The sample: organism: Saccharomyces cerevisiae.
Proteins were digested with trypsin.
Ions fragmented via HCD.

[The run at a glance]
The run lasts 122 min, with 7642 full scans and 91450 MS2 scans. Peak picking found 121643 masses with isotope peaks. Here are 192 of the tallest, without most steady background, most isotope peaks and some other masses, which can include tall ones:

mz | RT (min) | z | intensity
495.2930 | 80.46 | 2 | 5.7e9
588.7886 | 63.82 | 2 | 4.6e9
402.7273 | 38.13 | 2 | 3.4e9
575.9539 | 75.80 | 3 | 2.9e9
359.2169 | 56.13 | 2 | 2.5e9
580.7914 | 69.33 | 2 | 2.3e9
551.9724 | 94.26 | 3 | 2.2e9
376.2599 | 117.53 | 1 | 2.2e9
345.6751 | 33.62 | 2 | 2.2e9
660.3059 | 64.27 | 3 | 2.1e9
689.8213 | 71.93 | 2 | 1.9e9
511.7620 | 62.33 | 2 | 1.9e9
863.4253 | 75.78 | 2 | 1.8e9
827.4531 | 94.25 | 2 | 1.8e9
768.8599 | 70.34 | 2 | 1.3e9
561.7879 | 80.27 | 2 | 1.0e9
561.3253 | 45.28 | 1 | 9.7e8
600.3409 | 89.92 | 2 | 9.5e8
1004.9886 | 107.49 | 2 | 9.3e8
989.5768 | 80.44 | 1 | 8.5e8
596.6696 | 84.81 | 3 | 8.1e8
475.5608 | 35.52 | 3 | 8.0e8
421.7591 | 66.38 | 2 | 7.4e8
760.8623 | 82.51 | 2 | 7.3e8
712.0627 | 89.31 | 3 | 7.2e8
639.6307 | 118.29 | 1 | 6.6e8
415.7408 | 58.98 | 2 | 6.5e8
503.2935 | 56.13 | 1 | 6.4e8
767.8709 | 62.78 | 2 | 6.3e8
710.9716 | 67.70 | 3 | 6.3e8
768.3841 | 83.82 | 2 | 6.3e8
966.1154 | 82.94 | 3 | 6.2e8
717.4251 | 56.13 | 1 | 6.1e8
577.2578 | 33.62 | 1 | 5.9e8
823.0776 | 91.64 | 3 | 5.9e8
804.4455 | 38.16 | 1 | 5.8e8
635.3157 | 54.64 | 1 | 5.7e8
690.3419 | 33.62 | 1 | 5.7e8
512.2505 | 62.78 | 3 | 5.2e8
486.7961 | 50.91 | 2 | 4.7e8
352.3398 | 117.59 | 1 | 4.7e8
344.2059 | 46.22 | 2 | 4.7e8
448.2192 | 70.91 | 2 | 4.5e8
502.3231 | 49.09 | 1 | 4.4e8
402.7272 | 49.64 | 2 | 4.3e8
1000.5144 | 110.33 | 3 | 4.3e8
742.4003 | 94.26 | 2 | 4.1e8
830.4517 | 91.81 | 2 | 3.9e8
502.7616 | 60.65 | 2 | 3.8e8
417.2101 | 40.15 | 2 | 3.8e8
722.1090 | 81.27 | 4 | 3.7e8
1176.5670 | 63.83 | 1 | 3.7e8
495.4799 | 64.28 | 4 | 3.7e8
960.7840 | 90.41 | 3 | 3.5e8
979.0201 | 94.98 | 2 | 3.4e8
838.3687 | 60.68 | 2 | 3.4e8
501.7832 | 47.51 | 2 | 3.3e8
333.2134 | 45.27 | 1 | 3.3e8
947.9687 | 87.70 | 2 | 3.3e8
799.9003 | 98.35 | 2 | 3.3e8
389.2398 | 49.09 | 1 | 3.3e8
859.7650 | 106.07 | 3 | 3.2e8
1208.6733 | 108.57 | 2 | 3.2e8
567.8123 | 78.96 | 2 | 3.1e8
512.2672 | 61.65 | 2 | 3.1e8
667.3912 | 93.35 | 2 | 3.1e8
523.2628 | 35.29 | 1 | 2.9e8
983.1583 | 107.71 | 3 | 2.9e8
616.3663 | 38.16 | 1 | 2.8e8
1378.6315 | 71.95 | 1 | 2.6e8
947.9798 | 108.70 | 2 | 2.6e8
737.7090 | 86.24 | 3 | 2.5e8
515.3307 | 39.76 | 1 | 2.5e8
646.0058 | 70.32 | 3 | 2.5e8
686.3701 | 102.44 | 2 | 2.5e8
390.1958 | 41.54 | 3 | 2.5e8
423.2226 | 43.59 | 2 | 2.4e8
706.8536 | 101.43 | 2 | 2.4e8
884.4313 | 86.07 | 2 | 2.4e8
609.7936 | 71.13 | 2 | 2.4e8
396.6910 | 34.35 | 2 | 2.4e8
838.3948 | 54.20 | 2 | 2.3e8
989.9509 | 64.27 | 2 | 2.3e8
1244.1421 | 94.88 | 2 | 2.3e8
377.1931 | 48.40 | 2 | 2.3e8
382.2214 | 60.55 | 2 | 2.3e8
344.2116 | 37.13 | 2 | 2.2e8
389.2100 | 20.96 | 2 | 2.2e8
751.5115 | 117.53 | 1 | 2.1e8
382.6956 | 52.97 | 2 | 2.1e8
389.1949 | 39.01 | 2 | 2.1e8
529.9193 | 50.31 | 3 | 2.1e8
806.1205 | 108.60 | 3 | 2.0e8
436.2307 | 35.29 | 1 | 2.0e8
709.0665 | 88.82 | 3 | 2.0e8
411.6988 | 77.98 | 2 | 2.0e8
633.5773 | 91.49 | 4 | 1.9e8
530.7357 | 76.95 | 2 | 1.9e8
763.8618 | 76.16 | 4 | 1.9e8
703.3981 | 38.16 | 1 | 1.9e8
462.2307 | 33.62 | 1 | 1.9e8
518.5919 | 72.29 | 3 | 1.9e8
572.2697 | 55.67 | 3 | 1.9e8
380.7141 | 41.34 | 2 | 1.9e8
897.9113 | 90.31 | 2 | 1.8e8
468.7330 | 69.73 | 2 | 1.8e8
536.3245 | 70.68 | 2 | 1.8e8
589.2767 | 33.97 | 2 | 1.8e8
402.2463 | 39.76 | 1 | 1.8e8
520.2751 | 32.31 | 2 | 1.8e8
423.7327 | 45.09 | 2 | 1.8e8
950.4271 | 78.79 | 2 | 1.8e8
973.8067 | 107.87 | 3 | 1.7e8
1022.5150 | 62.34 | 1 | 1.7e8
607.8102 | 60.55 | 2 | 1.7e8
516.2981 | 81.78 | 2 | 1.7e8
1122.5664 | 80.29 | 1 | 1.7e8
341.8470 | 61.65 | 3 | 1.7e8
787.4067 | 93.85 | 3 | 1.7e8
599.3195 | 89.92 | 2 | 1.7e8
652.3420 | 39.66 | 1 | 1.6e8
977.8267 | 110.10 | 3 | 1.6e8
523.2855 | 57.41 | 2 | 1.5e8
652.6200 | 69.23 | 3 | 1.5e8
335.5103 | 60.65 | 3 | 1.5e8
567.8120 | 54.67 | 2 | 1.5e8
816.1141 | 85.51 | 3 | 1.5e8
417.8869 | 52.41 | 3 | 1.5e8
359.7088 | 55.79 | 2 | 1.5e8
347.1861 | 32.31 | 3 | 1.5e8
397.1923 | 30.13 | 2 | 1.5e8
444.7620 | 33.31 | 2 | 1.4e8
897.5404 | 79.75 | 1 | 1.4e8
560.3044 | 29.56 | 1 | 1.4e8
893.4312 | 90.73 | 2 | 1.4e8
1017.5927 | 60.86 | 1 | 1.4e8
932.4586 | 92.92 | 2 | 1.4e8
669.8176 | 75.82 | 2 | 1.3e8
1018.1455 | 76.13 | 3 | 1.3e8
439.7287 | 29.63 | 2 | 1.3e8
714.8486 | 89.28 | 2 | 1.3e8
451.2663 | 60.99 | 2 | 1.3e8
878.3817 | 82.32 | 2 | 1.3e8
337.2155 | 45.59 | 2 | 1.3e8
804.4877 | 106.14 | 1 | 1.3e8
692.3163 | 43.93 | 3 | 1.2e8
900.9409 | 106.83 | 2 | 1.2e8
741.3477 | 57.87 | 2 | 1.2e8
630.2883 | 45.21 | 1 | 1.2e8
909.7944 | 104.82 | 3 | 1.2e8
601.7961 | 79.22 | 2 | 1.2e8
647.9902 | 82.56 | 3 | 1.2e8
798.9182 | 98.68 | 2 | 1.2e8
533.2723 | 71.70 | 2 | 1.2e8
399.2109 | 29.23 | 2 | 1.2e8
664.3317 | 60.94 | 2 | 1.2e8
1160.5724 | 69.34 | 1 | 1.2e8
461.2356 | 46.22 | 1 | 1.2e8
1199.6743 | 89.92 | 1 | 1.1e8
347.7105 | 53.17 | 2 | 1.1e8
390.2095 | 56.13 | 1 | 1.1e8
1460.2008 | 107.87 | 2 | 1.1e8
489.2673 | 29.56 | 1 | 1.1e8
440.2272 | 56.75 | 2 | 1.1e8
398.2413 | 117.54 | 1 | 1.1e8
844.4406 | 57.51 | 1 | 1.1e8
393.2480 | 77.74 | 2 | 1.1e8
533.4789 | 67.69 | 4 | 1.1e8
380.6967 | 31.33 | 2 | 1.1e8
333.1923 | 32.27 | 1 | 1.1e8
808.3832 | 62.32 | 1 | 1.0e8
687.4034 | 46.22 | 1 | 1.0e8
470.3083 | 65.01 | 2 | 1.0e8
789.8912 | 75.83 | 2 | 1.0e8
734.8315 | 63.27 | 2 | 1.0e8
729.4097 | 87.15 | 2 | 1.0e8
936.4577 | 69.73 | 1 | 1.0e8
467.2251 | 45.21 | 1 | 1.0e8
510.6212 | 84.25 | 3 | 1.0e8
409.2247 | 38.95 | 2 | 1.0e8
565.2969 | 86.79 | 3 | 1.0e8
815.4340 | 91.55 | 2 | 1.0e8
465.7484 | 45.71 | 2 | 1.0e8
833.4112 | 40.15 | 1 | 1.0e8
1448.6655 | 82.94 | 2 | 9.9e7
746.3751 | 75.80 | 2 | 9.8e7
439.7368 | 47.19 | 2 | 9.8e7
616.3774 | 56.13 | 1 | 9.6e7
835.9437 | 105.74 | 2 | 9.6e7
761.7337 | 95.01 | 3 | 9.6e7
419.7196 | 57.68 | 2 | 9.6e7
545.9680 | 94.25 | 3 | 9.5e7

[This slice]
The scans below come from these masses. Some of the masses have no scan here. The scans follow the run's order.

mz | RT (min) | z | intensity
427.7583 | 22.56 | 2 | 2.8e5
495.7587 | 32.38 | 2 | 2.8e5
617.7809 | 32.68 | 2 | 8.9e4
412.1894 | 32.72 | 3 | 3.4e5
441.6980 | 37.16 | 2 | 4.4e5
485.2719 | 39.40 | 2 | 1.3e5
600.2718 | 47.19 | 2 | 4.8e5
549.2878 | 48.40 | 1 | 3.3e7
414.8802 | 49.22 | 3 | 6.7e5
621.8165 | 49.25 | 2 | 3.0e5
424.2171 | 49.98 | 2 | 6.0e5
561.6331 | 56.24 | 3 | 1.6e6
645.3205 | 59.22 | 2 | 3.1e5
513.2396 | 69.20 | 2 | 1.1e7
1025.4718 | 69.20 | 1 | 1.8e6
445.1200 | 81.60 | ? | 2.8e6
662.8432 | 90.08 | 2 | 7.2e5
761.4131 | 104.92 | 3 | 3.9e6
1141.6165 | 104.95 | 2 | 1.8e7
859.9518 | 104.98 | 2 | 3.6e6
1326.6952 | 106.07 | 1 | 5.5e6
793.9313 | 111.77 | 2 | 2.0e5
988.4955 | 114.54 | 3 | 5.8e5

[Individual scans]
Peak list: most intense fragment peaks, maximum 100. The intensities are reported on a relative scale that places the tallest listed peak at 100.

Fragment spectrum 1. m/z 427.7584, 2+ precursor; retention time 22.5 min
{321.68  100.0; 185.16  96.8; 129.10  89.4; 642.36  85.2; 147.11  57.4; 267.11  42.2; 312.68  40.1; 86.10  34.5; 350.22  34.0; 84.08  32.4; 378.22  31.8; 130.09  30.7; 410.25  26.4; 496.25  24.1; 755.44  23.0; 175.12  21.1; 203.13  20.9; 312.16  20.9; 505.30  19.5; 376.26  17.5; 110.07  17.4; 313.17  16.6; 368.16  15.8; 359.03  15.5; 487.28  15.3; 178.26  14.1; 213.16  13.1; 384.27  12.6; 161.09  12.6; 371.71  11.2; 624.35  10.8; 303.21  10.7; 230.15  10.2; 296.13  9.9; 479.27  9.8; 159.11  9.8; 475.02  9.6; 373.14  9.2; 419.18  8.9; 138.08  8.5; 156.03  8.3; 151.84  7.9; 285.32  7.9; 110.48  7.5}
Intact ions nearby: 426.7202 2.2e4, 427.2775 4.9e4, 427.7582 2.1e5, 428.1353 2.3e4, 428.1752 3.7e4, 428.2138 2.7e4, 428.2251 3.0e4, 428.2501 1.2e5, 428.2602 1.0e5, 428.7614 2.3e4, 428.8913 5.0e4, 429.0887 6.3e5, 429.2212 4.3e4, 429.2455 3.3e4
Hits: {"VIHETKK": 0.98}
Peak identities: imm(K-NH3) at 84.08 | imm(L/I) at 86.10 | imm(H) at 110.07 | y1-H2O+ at 129.10 | y1-NH3+ at 130.09 | y1+ at 147.11 | a2+ at 185.16 | b2+ at 213.16 | int(TK) at 230.15 | int(HE) at 267.11 | y5-H2O++ at 312.68 | y5++ at 321.68 | b3+ at 350.22 | int(HET) at 368.16 | y3+ at 376.26 | y6++ at 378.22 | y4-H2O+ at 487.28 | int(HETK) at 496.25 | y4+ at 505.30 | y5-H2O+ at 624.35 | y5+ at 642.36 | y6+ at 755.44

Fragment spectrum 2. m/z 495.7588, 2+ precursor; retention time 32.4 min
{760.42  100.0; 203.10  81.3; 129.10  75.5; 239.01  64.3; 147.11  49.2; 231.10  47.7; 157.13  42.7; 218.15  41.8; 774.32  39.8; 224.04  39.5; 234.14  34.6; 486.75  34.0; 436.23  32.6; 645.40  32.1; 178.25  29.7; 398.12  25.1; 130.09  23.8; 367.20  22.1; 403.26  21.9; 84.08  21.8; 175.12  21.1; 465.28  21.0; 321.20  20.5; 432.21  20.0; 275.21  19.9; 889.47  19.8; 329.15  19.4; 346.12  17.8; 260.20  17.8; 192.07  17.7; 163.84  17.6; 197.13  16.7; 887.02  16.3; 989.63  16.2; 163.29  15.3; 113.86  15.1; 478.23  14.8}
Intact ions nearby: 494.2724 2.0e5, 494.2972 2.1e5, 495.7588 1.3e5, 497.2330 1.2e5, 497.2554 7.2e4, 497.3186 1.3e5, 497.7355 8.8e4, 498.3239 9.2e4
Hits: {"TEDIEQKK": 0.99}
Peak identities: imm(K-NH3) at 84.08 | y1-H2O+ at 129.10 | y1-NH3+ at 130.09 | y1+ at 147.11 | a2+ at 203.10 | b2+ at 231.10 | y2+ at 275.21 | b3+ at 346.12 | y3+ at 403.26 | y7-H2O++ at 436.23 | precursor-H2O++ at 486.75 | y5+ at 645.40 | y6+ at 760.42 | y7+ at 889.47

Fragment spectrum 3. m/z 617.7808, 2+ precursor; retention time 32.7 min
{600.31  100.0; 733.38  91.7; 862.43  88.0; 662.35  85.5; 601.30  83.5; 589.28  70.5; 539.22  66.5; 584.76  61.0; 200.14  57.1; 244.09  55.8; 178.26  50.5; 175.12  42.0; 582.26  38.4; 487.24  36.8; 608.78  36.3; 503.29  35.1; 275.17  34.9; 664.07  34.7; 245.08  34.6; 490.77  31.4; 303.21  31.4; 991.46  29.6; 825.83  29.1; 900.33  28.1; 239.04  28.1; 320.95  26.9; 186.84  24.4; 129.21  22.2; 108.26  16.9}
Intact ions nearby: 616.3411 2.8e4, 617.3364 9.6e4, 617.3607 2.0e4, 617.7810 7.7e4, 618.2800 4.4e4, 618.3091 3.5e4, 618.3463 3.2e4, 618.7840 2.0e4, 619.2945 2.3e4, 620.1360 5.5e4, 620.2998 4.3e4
Hits: {"AGDEEATEEKR": 0.99}
Peak identities: y1+ at 175.12 | b3+ at 244.09 | y2+ at 303.21 | y8-H2O++ at 487.24 | y10++ at 582.26 | precursor-H2O++ at 608.78 | y5+ at 662.35 | y6+ at 733.38 | y7+ at 862.43 | y8+ at 991.46

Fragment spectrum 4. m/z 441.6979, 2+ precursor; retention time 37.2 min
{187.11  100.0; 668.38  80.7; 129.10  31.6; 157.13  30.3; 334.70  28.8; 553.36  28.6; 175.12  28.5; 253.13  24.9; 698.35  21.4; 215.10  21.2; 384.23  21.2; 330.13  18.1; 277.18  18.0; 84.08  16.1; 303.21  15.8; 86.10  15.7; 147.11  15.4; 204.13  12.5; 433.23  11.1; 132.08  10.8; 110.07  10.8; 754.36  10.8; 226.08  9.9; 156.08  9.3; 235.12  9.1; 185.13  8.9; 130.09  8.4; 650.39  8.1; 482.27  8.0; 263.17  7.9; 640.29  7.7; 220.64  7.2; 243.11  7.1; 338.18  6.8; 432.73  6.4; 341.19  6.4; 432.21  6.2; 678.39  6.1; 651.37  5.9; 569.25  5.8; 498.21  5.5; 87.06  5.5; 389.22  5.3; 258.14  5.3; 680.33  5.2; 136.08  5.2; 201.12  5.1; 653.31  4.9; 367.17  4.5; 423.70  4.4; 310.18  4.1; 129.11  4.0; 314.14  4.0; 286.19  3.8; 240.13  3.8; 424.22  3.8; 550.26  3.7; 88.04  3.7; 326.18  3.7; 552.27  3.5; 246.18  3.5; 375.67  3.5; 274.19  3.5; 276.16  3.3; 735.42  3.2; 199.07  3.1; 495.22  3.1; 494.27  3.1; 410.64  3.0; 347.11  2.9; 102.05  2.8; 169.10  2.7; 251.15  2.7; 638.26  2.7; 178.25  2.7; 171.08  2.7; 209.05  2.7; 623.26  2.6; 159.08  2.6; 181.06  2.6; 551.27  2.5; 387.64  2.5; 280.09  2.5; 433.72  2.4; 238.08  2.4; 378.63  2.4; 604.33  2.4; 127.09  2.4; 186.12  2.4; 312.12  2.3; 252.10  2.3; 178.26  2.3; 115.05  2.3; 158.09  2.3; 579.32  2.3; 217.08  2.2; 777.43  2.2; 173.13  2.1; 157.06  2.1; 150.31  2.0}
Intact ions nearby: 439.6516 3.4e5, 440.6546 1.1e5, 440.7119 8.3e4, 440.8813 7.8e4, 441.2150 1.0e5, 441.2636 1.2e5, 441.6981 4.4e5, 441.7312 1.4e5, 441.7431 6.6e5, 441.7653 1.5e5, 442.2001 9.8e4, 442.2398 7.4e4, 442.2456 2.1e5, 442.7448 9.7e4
Hits: {"NQAAMNPH": 0.90}
Peak identities: a1+ at 87.06 | imm(H) at 110.07 | y1+ at 156.08 | b2-NH3+ at 226.08 | y2-H2O+ at 235.12 | b2+ at 243.11 | y2+ at 253.13 | b3+ at 314.14 | y3+ at 367.17 | y4+ at 498.21 | y5+ at 569.25 | y6-NH3+ at 623.26 | y6+ at 640.29

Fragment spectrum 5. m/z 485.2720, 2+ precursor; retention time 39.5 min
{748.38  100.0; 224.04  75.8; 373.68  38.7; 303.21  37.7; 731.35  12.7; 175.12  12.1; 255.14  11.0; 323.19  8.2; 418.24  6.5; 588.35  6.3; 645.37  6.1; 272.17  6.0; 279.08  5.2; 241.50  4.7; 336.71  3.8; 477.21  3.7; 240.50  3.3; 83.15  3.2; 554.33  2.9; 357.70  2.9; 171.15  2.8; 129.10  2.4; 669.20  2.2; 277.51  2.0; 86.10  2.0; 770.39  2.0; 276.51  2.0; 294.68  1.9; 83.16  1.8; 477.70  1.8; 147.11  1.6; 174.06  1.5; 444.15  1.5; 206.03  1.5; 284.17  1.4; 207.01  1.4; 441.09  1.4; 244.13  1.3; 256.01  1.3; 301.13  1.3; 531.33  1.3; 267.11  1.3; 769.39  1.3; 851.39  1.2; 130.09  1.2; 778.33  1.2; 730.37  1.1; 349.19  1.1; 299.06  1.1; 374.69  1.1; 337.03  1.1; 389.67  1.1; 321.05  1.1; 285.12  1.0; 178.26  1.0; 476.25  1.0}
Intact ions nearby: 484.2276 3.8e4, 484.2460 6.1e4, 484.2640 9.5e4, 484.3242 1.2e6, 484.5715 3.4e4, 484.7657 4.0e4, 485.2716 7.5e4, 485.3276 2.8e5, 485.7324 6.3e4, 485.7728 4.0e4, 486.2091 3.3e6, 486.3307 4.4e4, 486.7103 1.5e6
Hits: unassigned

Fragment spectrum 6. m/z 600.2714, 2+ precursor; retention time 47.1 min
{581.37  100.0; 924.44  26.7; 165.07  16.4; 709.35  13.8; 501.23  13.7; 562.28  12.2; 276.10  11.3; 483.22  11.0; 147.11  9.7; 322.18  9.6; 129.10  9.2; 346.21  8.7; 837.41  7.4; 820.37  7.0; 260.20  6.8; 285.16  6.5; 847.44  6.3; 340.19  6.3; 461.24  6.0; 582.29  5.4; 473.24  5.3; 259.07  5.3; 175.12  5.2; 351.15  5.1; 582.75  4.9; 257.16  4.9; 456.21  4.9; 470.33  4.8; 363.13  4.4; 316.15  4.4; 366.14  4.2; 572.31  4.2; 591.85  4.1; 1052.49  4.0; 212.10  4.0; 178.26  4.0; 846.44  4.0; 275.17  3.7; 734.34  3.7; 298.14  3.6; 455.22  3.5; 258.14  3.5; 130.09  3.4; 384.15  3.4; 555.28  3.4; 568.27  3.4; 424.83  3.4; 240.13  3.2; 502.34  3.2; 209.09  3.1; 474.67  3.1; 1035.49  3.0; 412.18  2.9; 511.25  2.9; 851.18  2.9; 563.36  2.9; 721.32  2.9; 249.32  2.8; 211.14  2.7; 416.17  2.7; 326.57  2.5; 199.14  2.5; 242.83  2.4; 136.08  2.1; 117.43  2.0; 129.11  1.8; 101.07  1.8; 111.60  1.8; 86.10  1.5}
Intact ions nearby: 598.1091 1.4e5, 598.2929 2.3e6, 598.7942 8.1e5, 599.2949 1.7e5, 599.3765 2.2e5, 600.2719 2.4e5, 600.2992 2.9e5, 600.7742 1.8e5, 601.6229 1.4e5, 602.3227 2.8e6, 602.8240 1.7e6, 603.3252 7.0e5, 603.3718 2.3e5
Hits: {"M[+15.9949]QSQFTDAQK": 0.99}
Peak identities: imm(Q) at 101.07 | y1-H2O+ at 129.10 | y1-NH3+ at 130.09 | y1+ at 147.11 | b2-CH4SO+ at 212.10 | y2-H2O+ at 257.16 | y2-NH3+ at 258.14 | b2-NH3+ at 259.07 | y2+ at 275.17 | b2+ at 276.10 | y3+ at 346.21 | b3+ at 363.13 | y4+ at 461.24 | y5+ at 562.28 | precursor-CH4SO++ at 568.27 | y6+ at 709.35 | y7-NH3+ at 820.37 | y7+ at 837.41 | y8+ at 924.44 | y9+ at 1052.49

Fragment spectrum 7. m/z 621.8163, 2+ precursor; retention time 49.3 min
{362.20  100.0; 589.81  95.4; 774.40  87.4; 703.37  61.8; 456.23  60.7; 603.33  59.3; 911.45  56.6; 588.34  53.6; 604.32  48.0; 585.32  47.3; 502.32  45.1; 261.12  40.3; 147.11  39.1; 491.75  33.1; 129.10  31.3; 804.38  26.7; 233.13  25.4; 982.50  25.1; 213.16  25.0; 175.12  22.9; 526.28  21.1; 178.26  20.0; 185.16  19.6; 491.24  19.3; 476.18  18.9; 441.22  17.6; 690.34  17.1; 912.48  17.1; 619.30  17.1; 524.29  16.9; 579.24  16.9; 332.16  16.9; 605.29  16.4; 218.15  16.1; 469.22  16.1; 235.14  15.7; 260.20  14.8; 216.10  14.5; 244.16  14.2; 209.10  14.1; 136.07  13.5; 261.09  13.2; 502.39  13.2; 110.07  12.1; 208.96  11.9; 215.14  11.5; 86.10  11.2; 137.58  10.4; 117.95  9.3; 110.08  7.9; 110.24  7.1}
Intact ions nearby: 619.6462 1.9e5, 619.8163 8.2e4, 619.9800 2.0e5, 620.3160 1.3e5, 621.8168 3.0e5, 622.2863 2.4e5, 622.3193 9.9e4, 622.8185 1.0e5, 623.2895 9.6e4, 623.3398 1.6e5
Hits: {"M[+15.9949]LAHAN[+0.9840]AQTIR": 0.98}
Peak identities: imm(L/I) at 86.10 | imm(H) at 110.07 | y1+ at 175.12 | a2+ at 233.13 | b2+ at 261.12 | b3+ at 332.16 | a4+ at 441.22 | y8++ at 456.23 | b4+ at 469.22 | y9++ at 491.75 | y5+ at 588.34 | precursor-CH4SO++ at 589.81 | y6+ at 703.37 | y7+ at 774.40 | y8+ at 911.45 | y9+ at 982.50

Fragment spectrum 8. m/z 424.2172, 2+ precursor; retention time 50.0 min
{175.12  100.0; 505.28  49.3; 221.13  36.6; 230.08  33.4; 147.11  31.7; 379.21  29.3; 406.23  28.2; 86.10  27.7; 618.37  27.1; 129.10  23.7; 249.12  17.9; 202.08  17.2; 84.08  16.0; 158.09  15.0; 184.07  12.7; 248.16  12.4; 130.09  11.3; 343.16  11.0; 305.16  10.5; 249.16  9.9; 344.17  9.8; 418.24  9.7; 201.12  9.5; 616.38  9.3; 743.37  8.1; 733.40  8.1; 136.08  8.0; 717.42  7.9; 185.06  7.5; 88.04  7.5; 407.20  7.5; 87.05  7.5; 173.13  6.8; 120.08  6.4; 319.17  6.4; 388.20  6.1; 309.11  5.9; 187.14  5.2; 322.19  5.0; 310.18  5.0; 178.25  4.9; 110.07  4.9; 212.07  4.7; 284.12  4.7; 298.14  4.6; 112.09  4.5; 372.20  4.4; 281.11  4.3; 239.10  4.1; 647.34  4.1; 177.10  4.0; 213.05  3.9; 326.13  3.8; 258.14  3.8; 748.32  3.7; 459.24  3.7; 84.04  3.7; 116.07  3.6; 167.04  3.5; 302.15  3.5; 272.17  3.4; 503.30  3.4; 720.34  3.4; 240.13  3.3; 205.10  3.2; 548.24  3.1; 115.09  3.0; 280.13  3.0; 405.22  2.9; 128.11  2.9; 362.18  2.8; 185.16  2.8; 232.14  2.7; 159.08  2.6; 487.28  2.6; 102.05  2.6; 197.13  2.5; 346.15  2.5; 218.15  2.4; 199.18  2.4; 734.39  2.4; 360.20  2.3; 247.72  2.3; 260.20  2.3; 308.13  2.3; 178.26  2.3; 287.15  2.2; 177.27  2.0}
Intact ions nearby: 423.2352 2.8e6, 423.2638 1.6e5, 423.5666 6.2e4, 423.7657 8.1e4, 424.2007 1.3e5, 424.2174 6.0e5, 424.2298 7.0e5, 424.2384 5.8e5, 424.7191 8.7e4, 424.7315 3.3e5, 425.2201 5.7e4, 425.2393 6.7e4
Hits: {"NDLSVSGR": 0.99}
Peak identities: imm(L/I) at 86.10 | a1+ at 87.05 | imm(D) at 88.04 | imm(R-NH3) at 112.09 | y1-NH3+ at 158.09 | y1+ at 175.12 | a2+ at 202.08 | b2-H2O+ at 212.07 | b2-NH3+ at 213.05 | b2+ at 230.08 | y2+ at 232.14 | y3-NH3+ at 302.15 | y3+ at 319.17 | b3-NH3+ at 326.13 | b3+ at 343.16 | y4+ at 418.24

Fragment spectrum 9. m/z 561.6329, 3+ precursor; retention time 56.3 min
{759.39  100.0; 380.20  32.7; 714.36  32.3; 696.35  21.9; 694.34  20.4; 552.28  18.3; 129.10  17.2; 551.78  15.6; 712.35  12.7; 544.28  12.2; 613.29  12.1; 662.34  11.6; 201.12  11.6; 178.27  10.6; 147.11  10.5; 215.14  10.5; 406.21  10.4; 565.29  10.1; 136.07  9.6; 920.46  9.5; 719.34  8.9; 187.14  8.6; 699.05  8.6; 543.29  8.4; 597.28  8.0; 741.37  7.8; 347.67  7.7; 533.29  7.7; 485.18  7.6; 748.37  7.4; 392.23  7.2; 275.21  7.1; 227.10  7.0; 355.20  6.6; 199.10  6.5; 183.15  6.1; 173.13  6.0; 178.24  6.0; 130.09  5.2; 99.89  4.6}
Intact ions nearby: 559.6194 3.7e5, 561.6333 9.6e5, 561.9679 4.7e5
Hits: {"EVEKEVPIPEEEKK": 0.99}
Peak identities: y1-H2O+ at 129.10 | y1-NH3+ at 130.09 | y1+ at 147.11 | a2+ at 201.12 | int(PE) at 227.10 | y2+ at 275.21 | y6++ at 380.20 | b7++ at 406.21 | int(PEEE) at 485.18 | y4+ at 533.29 | b5-H2O+ at 597.28 | y5+ at 662.34 | b6-H2O+ at 696.35 | b6+ at 714.36 | y6-H2O+ at 741.37 | y6+ at 759.39

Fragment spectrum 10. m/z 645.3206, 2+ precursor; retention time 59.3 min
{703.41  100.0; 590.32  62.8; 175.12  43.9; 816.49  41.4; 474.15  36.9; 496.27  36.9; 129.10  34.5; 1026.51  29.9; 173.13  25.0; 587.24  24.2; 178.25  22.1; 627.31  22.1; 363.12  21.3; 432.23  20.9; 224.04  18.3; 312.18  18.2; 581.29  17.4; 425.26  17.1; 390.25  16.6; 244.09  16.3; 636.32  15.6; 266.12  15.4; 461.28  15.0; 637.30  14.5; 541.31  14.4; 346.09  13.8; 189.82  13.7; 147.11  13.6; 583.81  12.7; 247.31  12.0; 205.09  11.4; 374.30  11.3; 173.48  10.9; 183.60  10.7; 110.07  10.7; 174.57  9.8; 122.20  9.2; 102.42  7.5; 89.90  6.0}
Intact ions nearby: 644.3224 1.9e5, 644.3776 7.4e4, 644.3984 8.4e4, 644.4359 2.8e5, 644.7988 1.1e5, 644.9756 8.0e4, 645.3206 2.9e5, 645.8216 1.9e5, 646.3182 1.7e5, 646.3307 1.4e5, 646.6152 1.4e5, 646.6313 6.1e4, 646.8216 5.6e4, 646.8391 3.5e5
Hits: {"DDDQLIEASKR": 0.99}
Peak identities: y1+ at 175.12 | int(DQ) at 244.09 | b3+ at 346.09 | y3+ at 390.25 | y4+ at 461.28 | b4+ at 474.15 | b5+ at 587.24 | y5+ at 590.32 | y6+ at 703.41 | y7+ at 816.49

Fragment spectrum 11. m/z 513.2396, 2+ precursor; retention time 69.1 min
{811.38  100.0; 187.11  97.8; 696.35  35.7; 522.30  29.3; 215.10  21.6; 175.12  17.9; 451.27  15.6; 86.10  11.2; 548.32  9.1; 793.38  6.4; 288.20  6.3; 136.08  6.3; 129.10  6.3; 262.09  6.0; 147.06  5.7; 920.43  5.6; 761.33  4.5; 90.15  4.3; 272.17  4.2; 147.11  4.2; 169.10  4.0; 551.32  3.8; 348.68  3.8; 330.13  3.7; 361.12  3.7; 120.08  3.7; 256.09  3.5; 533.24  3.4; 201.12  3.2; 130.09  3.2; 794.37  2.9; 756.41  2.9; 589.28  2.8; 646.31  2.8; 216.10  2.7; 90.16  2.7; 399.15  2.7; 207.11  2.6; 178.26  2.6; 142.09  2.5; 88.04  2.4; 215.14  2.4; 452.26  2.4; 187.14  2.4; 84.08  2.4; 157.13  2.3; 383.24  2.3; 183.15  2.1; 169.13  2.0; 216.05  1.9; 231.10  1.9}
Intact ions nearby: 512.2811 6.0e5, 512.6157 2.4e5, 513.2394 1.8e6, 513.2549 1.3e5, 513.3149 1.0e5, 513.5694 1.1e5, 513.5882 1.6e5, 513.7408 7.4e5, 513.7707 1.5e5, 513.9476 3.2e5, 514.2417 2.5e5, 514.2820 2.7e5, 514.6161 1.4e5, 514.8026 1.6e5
Hits: {"DVDC[+71.0371]AYLR": 0.90}
Peak identities: imm(L/I) at 86.10 | a1+ at 88.04 | imm(Y) at 136.08 | y1+ at 175.12 | a2+ at 187.11 | b2+ at 215.10 | y2+ at 288.20 | b3+ at 330.13 | y5++ at 348.68 | int(DC[+71.0371]A) at 361.12 | y3+ at 451.27 | y4+ at 522.30 | y5+ at 696.35 | y6+ at 811.38

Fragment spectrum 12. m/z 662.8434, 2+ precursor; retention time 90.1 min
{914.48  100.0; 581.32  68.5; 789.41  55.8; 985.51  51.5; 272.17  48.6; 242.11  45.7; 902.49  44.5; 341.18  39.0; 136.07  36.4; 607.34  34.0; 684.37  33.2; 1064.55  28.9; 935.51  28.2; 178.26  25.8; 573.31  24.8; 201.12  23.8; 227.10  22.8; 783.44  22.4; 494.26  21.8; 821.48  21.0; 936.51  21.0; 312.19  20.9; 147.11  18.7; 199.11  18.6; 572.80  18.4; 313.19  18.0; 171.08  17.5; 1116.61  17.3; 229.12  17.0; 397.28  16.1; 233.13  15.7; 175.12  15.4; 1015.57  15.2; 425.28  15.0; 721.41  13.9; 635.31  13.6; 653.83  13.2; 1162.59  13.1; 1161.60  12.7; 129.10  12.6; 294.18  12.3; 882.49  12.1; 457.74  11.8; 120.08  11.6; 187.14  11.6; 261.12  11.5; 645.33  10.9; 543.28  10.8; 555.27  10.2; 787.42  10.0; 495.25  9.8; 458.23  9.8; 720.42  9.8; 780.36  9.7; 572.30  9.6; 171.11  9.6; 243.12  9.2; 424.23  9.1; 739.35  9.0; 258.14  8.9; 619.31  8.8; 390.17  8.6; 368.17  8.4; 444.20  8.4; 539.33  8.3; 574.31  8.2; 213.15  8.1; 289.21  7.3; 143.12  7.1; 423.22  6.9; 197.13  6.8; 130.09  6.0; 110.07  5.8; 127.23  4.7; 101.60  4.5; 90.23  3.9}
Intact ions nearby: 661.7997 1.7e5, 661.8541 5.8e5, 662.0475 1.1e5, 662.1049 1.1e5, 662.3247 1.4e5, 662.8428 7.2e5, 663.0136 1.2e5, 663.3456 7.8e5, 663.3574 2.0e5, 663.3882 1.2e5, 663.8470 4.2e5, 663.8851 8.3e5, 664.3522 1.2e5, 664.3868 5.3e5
Hits: {"YPENTLLAFEK": 0.99}
Peak identities: imm(F) at 120.08 | y1-H2O+ at 129.10 | y1-NH3+ at 130.09 | imm(Y) at 136.07 | y1+ at 147.11 | a2+ at 233.13 | b2+ at 261.12 | b3+ at 390.17 | y3+ at 423.22 | y4+ at 494.26 | int(PENTL) at 555.27 | y10-H2O++ at 572.30 | y10-NH3++ at 572.80 | y10++ at 581.32 | y5+ at 607.34 | precursor-H2O++ at 653.83 | y6+ at 720.42 | y7+ at 821.48 | y8+ at 935.51 | y9+ at 1064.55 | y10+ at 1161.60 | y10+ isotope at 1162.59

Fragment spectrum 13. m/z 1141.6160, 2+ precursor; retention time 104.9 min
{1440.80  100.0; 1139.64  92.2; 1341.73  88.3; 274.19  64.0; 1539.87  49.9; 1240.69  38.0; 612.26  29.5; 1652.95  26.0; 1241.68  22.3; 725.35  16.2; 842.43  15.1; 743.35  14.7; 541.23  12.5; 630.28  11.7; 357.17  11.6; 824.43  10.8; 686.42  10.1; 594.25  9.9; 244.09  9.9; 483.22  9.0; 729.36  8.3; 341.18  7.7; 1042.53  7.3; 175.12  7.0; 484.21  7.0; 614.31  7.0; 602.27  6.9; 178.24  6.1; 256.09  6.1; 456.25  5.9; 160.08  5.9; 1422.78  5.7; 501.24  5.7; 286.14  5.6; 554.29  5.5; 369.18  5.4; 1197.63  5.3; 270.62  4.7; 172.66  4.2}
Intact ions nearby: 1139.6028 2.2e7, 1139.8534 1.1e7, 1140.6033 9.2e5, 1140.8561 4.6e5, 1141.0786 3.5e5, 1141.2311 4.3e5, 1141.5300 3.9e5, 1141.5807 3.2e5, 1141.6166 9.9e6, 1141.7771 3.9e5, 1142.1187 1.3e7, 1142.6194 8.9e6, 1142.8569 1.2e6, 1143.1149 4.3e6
Hits: {"ESGIDGALVVTTPQEVALLDVR": 0.90}
Peak identities: y1+ at 175.12 | b3-H2O+ at 256.09 | y2+ at 274.19 | int(GID) at 286.14 | int(QEV) at 357.17 | b4-H2O+ at 369.18 | b5-H2O+ at 484.21 | b6-H2O+ at 541.23 | a7+ at 602.27 | b7-H2O+ at 612.26 | b7+ at 630.28 | y6+ at 686.42 | b8-H2O+ at 725.35 | b8+ at 743.35 | b9-H2O+ at 824.43 | b9+ at 842.43 | b11+ at 1042.53 | y10+ at 1139.64 | y11+ at 1240.69 | y12+ at 1341.73 | y13-H2O+ at 1422.78 | y13+ at 1440.80 | y14+ at 1539.87 | y15+ at 1652.95

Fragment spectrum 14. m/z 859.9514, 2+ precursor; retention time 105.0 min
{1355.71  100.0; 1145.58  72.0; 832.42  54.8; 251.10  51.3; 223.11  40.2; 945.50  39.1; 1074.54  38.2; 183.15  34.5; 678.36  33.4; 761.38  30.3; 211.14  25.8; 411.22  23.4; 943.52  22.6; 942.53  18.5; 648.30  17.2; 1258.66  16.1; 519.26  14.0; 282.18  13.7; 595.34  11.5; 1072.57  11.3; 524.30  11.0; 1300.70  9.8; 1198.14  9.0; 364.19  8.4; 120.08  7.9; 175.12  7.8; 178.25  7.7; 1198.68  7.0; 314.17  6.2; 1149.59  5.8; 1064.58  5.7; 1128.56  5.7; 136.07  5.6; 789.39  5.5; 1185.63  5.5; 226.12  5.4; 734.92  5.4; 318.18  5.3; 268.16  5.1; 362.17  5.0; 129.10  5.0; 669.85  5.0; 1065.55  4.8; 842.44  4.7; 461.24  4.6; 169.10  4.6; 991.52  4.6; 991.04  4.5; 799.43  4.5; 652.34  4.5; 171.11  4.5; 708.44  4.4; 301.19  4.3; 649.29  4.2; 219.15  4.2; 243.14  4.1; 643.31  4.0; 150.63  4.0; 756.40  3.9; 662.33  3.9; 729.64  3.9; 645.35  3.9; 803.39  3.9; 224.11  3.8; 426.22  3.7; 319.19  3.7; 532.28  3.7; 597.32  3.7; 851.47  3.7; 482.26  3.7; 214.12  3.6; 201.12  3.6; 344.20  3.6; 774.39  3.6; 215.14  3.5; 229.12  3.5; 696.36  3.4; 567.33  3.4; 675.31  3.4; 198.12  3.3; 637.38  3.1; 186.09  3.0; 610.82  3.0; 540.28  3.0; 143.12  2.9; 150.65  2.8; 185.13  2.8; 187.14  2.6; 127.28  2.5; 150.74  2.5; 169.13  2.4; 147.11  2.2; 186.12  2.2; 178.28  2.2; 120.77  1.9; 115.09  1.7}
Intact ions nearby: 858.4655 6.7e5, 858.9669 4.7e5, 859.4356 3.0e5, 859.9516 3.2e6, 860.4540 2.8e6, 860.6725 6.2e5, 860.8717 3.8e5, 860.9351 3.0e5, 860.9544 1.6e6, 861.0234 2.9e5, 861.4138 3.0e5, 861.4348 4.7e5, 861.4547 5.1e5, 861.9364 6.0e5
Hits: {"SYLPIAELAIENTER": 0.99}
Peak identities: imm(Y) at 136.07 | y1+ at 175.12 | int(LP-CO) at 183.15 | int(IA) at 185.13 | int(LP) at 211.14 | a2+ at 223.11 | a2+ isotope at 224.11 | b2+ at 251.10 | int(PIA) at 282.18 | int(IAE) at 314.17 | b3+ at 364.19 | int(PIAE) at 411.22 | b4+ at 461.24 | y4+ at 519.26 | int(PIAELA) at 595.34 | b6+ at 645.35 | y5+ at 648.30 | y12-NH3++ at 669.85 | y12++ at 678.36 | y13++ at 734.92 | b7-H2O+ at 756.40 | y6+ at 761.38 | b7+ at 774.39 | y7+ at 832.42 | y8+ at 945.50 | y9+ at 1074.54 | y10-NH3+ at 1128.56 | y10+ at 1145.58 | y11+ at 1258.66 | y12+ at 1355.71

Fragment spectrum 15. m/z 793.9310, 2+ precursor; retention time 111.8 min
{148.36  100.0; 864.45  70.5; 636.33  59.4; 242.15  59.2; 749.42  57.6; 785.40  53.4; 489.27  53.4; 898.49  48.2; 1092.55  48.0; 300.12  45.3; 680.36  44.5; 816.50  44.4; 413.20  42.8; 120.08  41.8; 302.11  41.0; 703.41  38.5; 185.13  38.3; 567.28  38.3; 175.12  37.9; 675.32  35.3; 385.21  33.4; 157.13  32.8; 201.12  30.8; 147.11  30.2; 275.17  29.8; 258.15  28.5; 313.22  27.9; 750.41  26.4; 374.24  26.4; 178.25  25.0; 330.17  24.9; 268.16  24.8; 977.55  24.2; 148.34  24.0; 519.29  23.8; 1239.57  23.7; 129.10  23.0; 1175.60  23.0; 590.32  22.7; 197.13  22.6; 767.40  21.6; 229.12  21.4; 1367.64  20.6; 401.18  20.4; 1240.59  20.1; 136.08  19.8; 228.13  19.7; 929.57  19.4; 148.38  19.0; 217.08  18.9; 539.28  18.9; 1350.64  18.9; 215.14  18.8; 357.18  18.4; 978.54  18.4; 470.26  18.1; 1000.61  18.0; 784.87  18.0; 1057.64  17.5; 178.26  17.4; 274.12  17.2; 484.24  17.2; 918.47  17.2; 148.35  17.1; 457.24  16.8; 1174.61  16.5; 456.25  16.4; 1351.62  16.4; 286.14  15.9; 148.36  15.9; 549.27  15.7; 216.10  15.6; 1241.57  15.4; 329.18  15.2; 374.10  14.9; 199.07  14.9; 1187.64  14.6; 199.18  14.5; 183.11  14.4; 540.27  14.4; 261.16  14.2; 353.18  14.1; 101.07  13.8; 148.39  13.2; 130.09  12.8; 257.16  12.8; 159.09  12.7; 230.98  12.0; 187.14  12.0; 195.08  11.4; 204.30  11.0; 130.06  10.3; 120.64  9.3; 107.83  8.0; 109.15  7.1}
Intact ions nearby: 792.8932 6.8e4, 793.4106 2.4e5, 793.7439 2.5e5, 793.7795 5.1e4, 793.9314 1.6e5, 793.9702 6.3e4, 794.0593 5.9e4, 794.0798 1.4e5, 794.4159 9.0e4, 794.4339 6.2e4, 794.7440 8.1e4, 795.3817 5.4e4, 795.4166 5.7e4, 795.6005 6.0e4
Hits: {"DWVEQLILAGSSLR": 0.90}
Peak identities: imm(Q) at 101.07 | imm(W) at 159.09 | y1+ at 175.12 | a2+ at 274.12 | b2+ at 302.11 | b3+ at 401.18 | y5+ at 519.29 | y6+ at 590.32 | y7+ at 703.41 | y8+ at 816.50 | y9+ at 929.57 | y10+ at 1057.64
Probably mixed in: LAGVEVSELIQM[+15.9949]DLDLFDVQK, 3+, precursor 793.41. Ions: y1+ at 147.11 | b2+ at 185.13 | b3+ at 242.15 | y2+ at 275.17 | y3+ at 374.24 | b5+ at 470.26 | y4+ at 489.27 | y5+ at 636.33 | y6+ at 749.42 | b8+ at 785.40 | y7+ at 864.45 | b9+ at 898.49 | y9+ at 1092.55

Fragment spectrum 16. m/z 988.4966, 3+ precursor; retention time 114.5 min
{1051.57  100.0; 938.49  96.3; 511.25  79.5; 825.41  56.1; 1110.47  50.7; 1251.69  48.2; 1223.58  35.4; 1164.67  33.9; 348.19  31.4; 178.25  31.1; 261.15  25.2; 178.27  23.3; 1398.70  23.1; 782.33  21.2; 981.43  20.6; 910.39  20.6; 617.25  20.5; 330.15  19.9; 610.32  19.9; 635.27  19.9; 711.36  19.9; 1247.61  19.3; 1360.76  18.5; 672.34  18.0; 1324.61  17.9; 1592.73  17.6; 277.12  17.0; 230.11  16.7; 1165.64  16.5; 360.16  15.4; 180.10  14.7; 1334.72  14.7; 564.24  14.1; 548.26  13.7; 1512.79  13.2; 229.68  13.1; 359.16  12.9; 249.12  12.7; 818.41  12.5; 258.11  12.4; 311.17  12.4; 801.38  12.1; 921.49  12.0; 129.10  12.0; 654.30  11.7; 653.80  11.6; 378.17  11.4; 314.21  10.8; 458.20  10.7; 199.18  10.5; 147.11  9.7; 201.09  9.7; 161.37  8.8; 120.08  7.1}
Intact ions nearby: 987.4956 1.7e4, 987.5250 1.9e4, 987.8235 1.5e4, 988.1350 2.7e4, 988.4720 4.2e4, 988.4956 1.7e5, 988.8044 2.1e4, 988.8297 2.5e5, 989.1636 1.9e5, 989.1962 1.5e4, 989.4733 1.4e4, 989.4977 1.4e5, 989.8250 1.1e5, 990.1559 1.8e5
Hits: {"AGETFEFQAEITQLM[+15.9949]SLIINTVYSNK": 0.99}
Peak identities: imm(F) at 120.08 | y1-H2O+ at 129.10 | y1+ at 147.11 | int(AE) at 201.09 | a3+ at 230.11 | int(TF) at 249.12 | b3+ at 258.11 | y2+ at 261.15 | int(FE) at 277.12 | int(SLI) at 314.21 | y3+ at 348.19 | b4+ at 359.16 | y4+ at 511.25 | y5+ at 610.32 | b6-H2O+ at 617.25 | b6+ at 635.27 | y6+ at 711.36 | b7+ at 782.33 | y7+ at 825.41 | b8+ at 910.39 | y8+ at 938.49 | b9+ at 981.43 | y9+ at 1051.57 | b10+ at 1110.47 | y10+ at 1164.67 | b11+ at 1223.58 | y11+ at 1251.69 | b12+ at 1324.61 | y12+ at 1398.70

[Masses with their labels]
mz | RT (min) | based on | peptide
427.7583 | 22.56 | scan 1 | VIHETKK
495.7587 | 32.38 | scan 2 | TEDIEQKK
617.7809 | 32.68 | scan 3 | AGDEEATEEKR
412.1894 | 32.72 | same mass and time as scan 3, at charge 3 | AGDEEATEEKR
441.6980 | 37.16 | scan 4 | NQAAMNPH
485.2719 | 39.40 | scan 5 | unlabelled
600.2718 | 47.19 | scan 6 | M[+15.9949]QSQFTDAQK
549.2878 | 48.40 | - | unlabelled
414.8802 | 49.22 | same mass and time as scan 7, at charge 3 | M[+15.9949]LAHAN[+0.9840]AQTIR
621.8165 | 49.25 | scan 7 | M[+15.9949]LAHAN[+0.9840]AQTIR
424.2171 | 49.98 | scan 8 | NDLSVSGR
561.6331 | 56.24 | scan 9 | EVEKEVPIPEEEKK
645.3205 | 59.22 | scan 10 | DDDQLIEASKR
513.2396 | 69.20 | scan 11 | DVDC[+71.0371]AYLR
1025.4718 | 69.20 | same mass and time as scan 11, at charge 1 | DVDC[+71.0371]AYLR
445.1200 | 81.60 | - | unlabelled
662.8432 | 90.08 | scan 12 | YPENTLLAFEK
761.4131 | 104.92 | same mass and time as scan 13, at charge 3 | ESGIDGALVVTTPQEVALLDVR
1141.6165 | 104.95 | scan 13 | ESGIDGALVVTTPQEVALLDVR
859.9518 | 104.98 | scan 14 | SYLPIAELAIENTER
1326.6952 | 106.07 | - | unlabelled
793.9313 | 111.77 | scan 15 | DWVEQLILAGSSLR
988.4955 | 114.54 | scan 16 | AGETFEFQAEITQLM[+15.9949]SLIINTVYSNK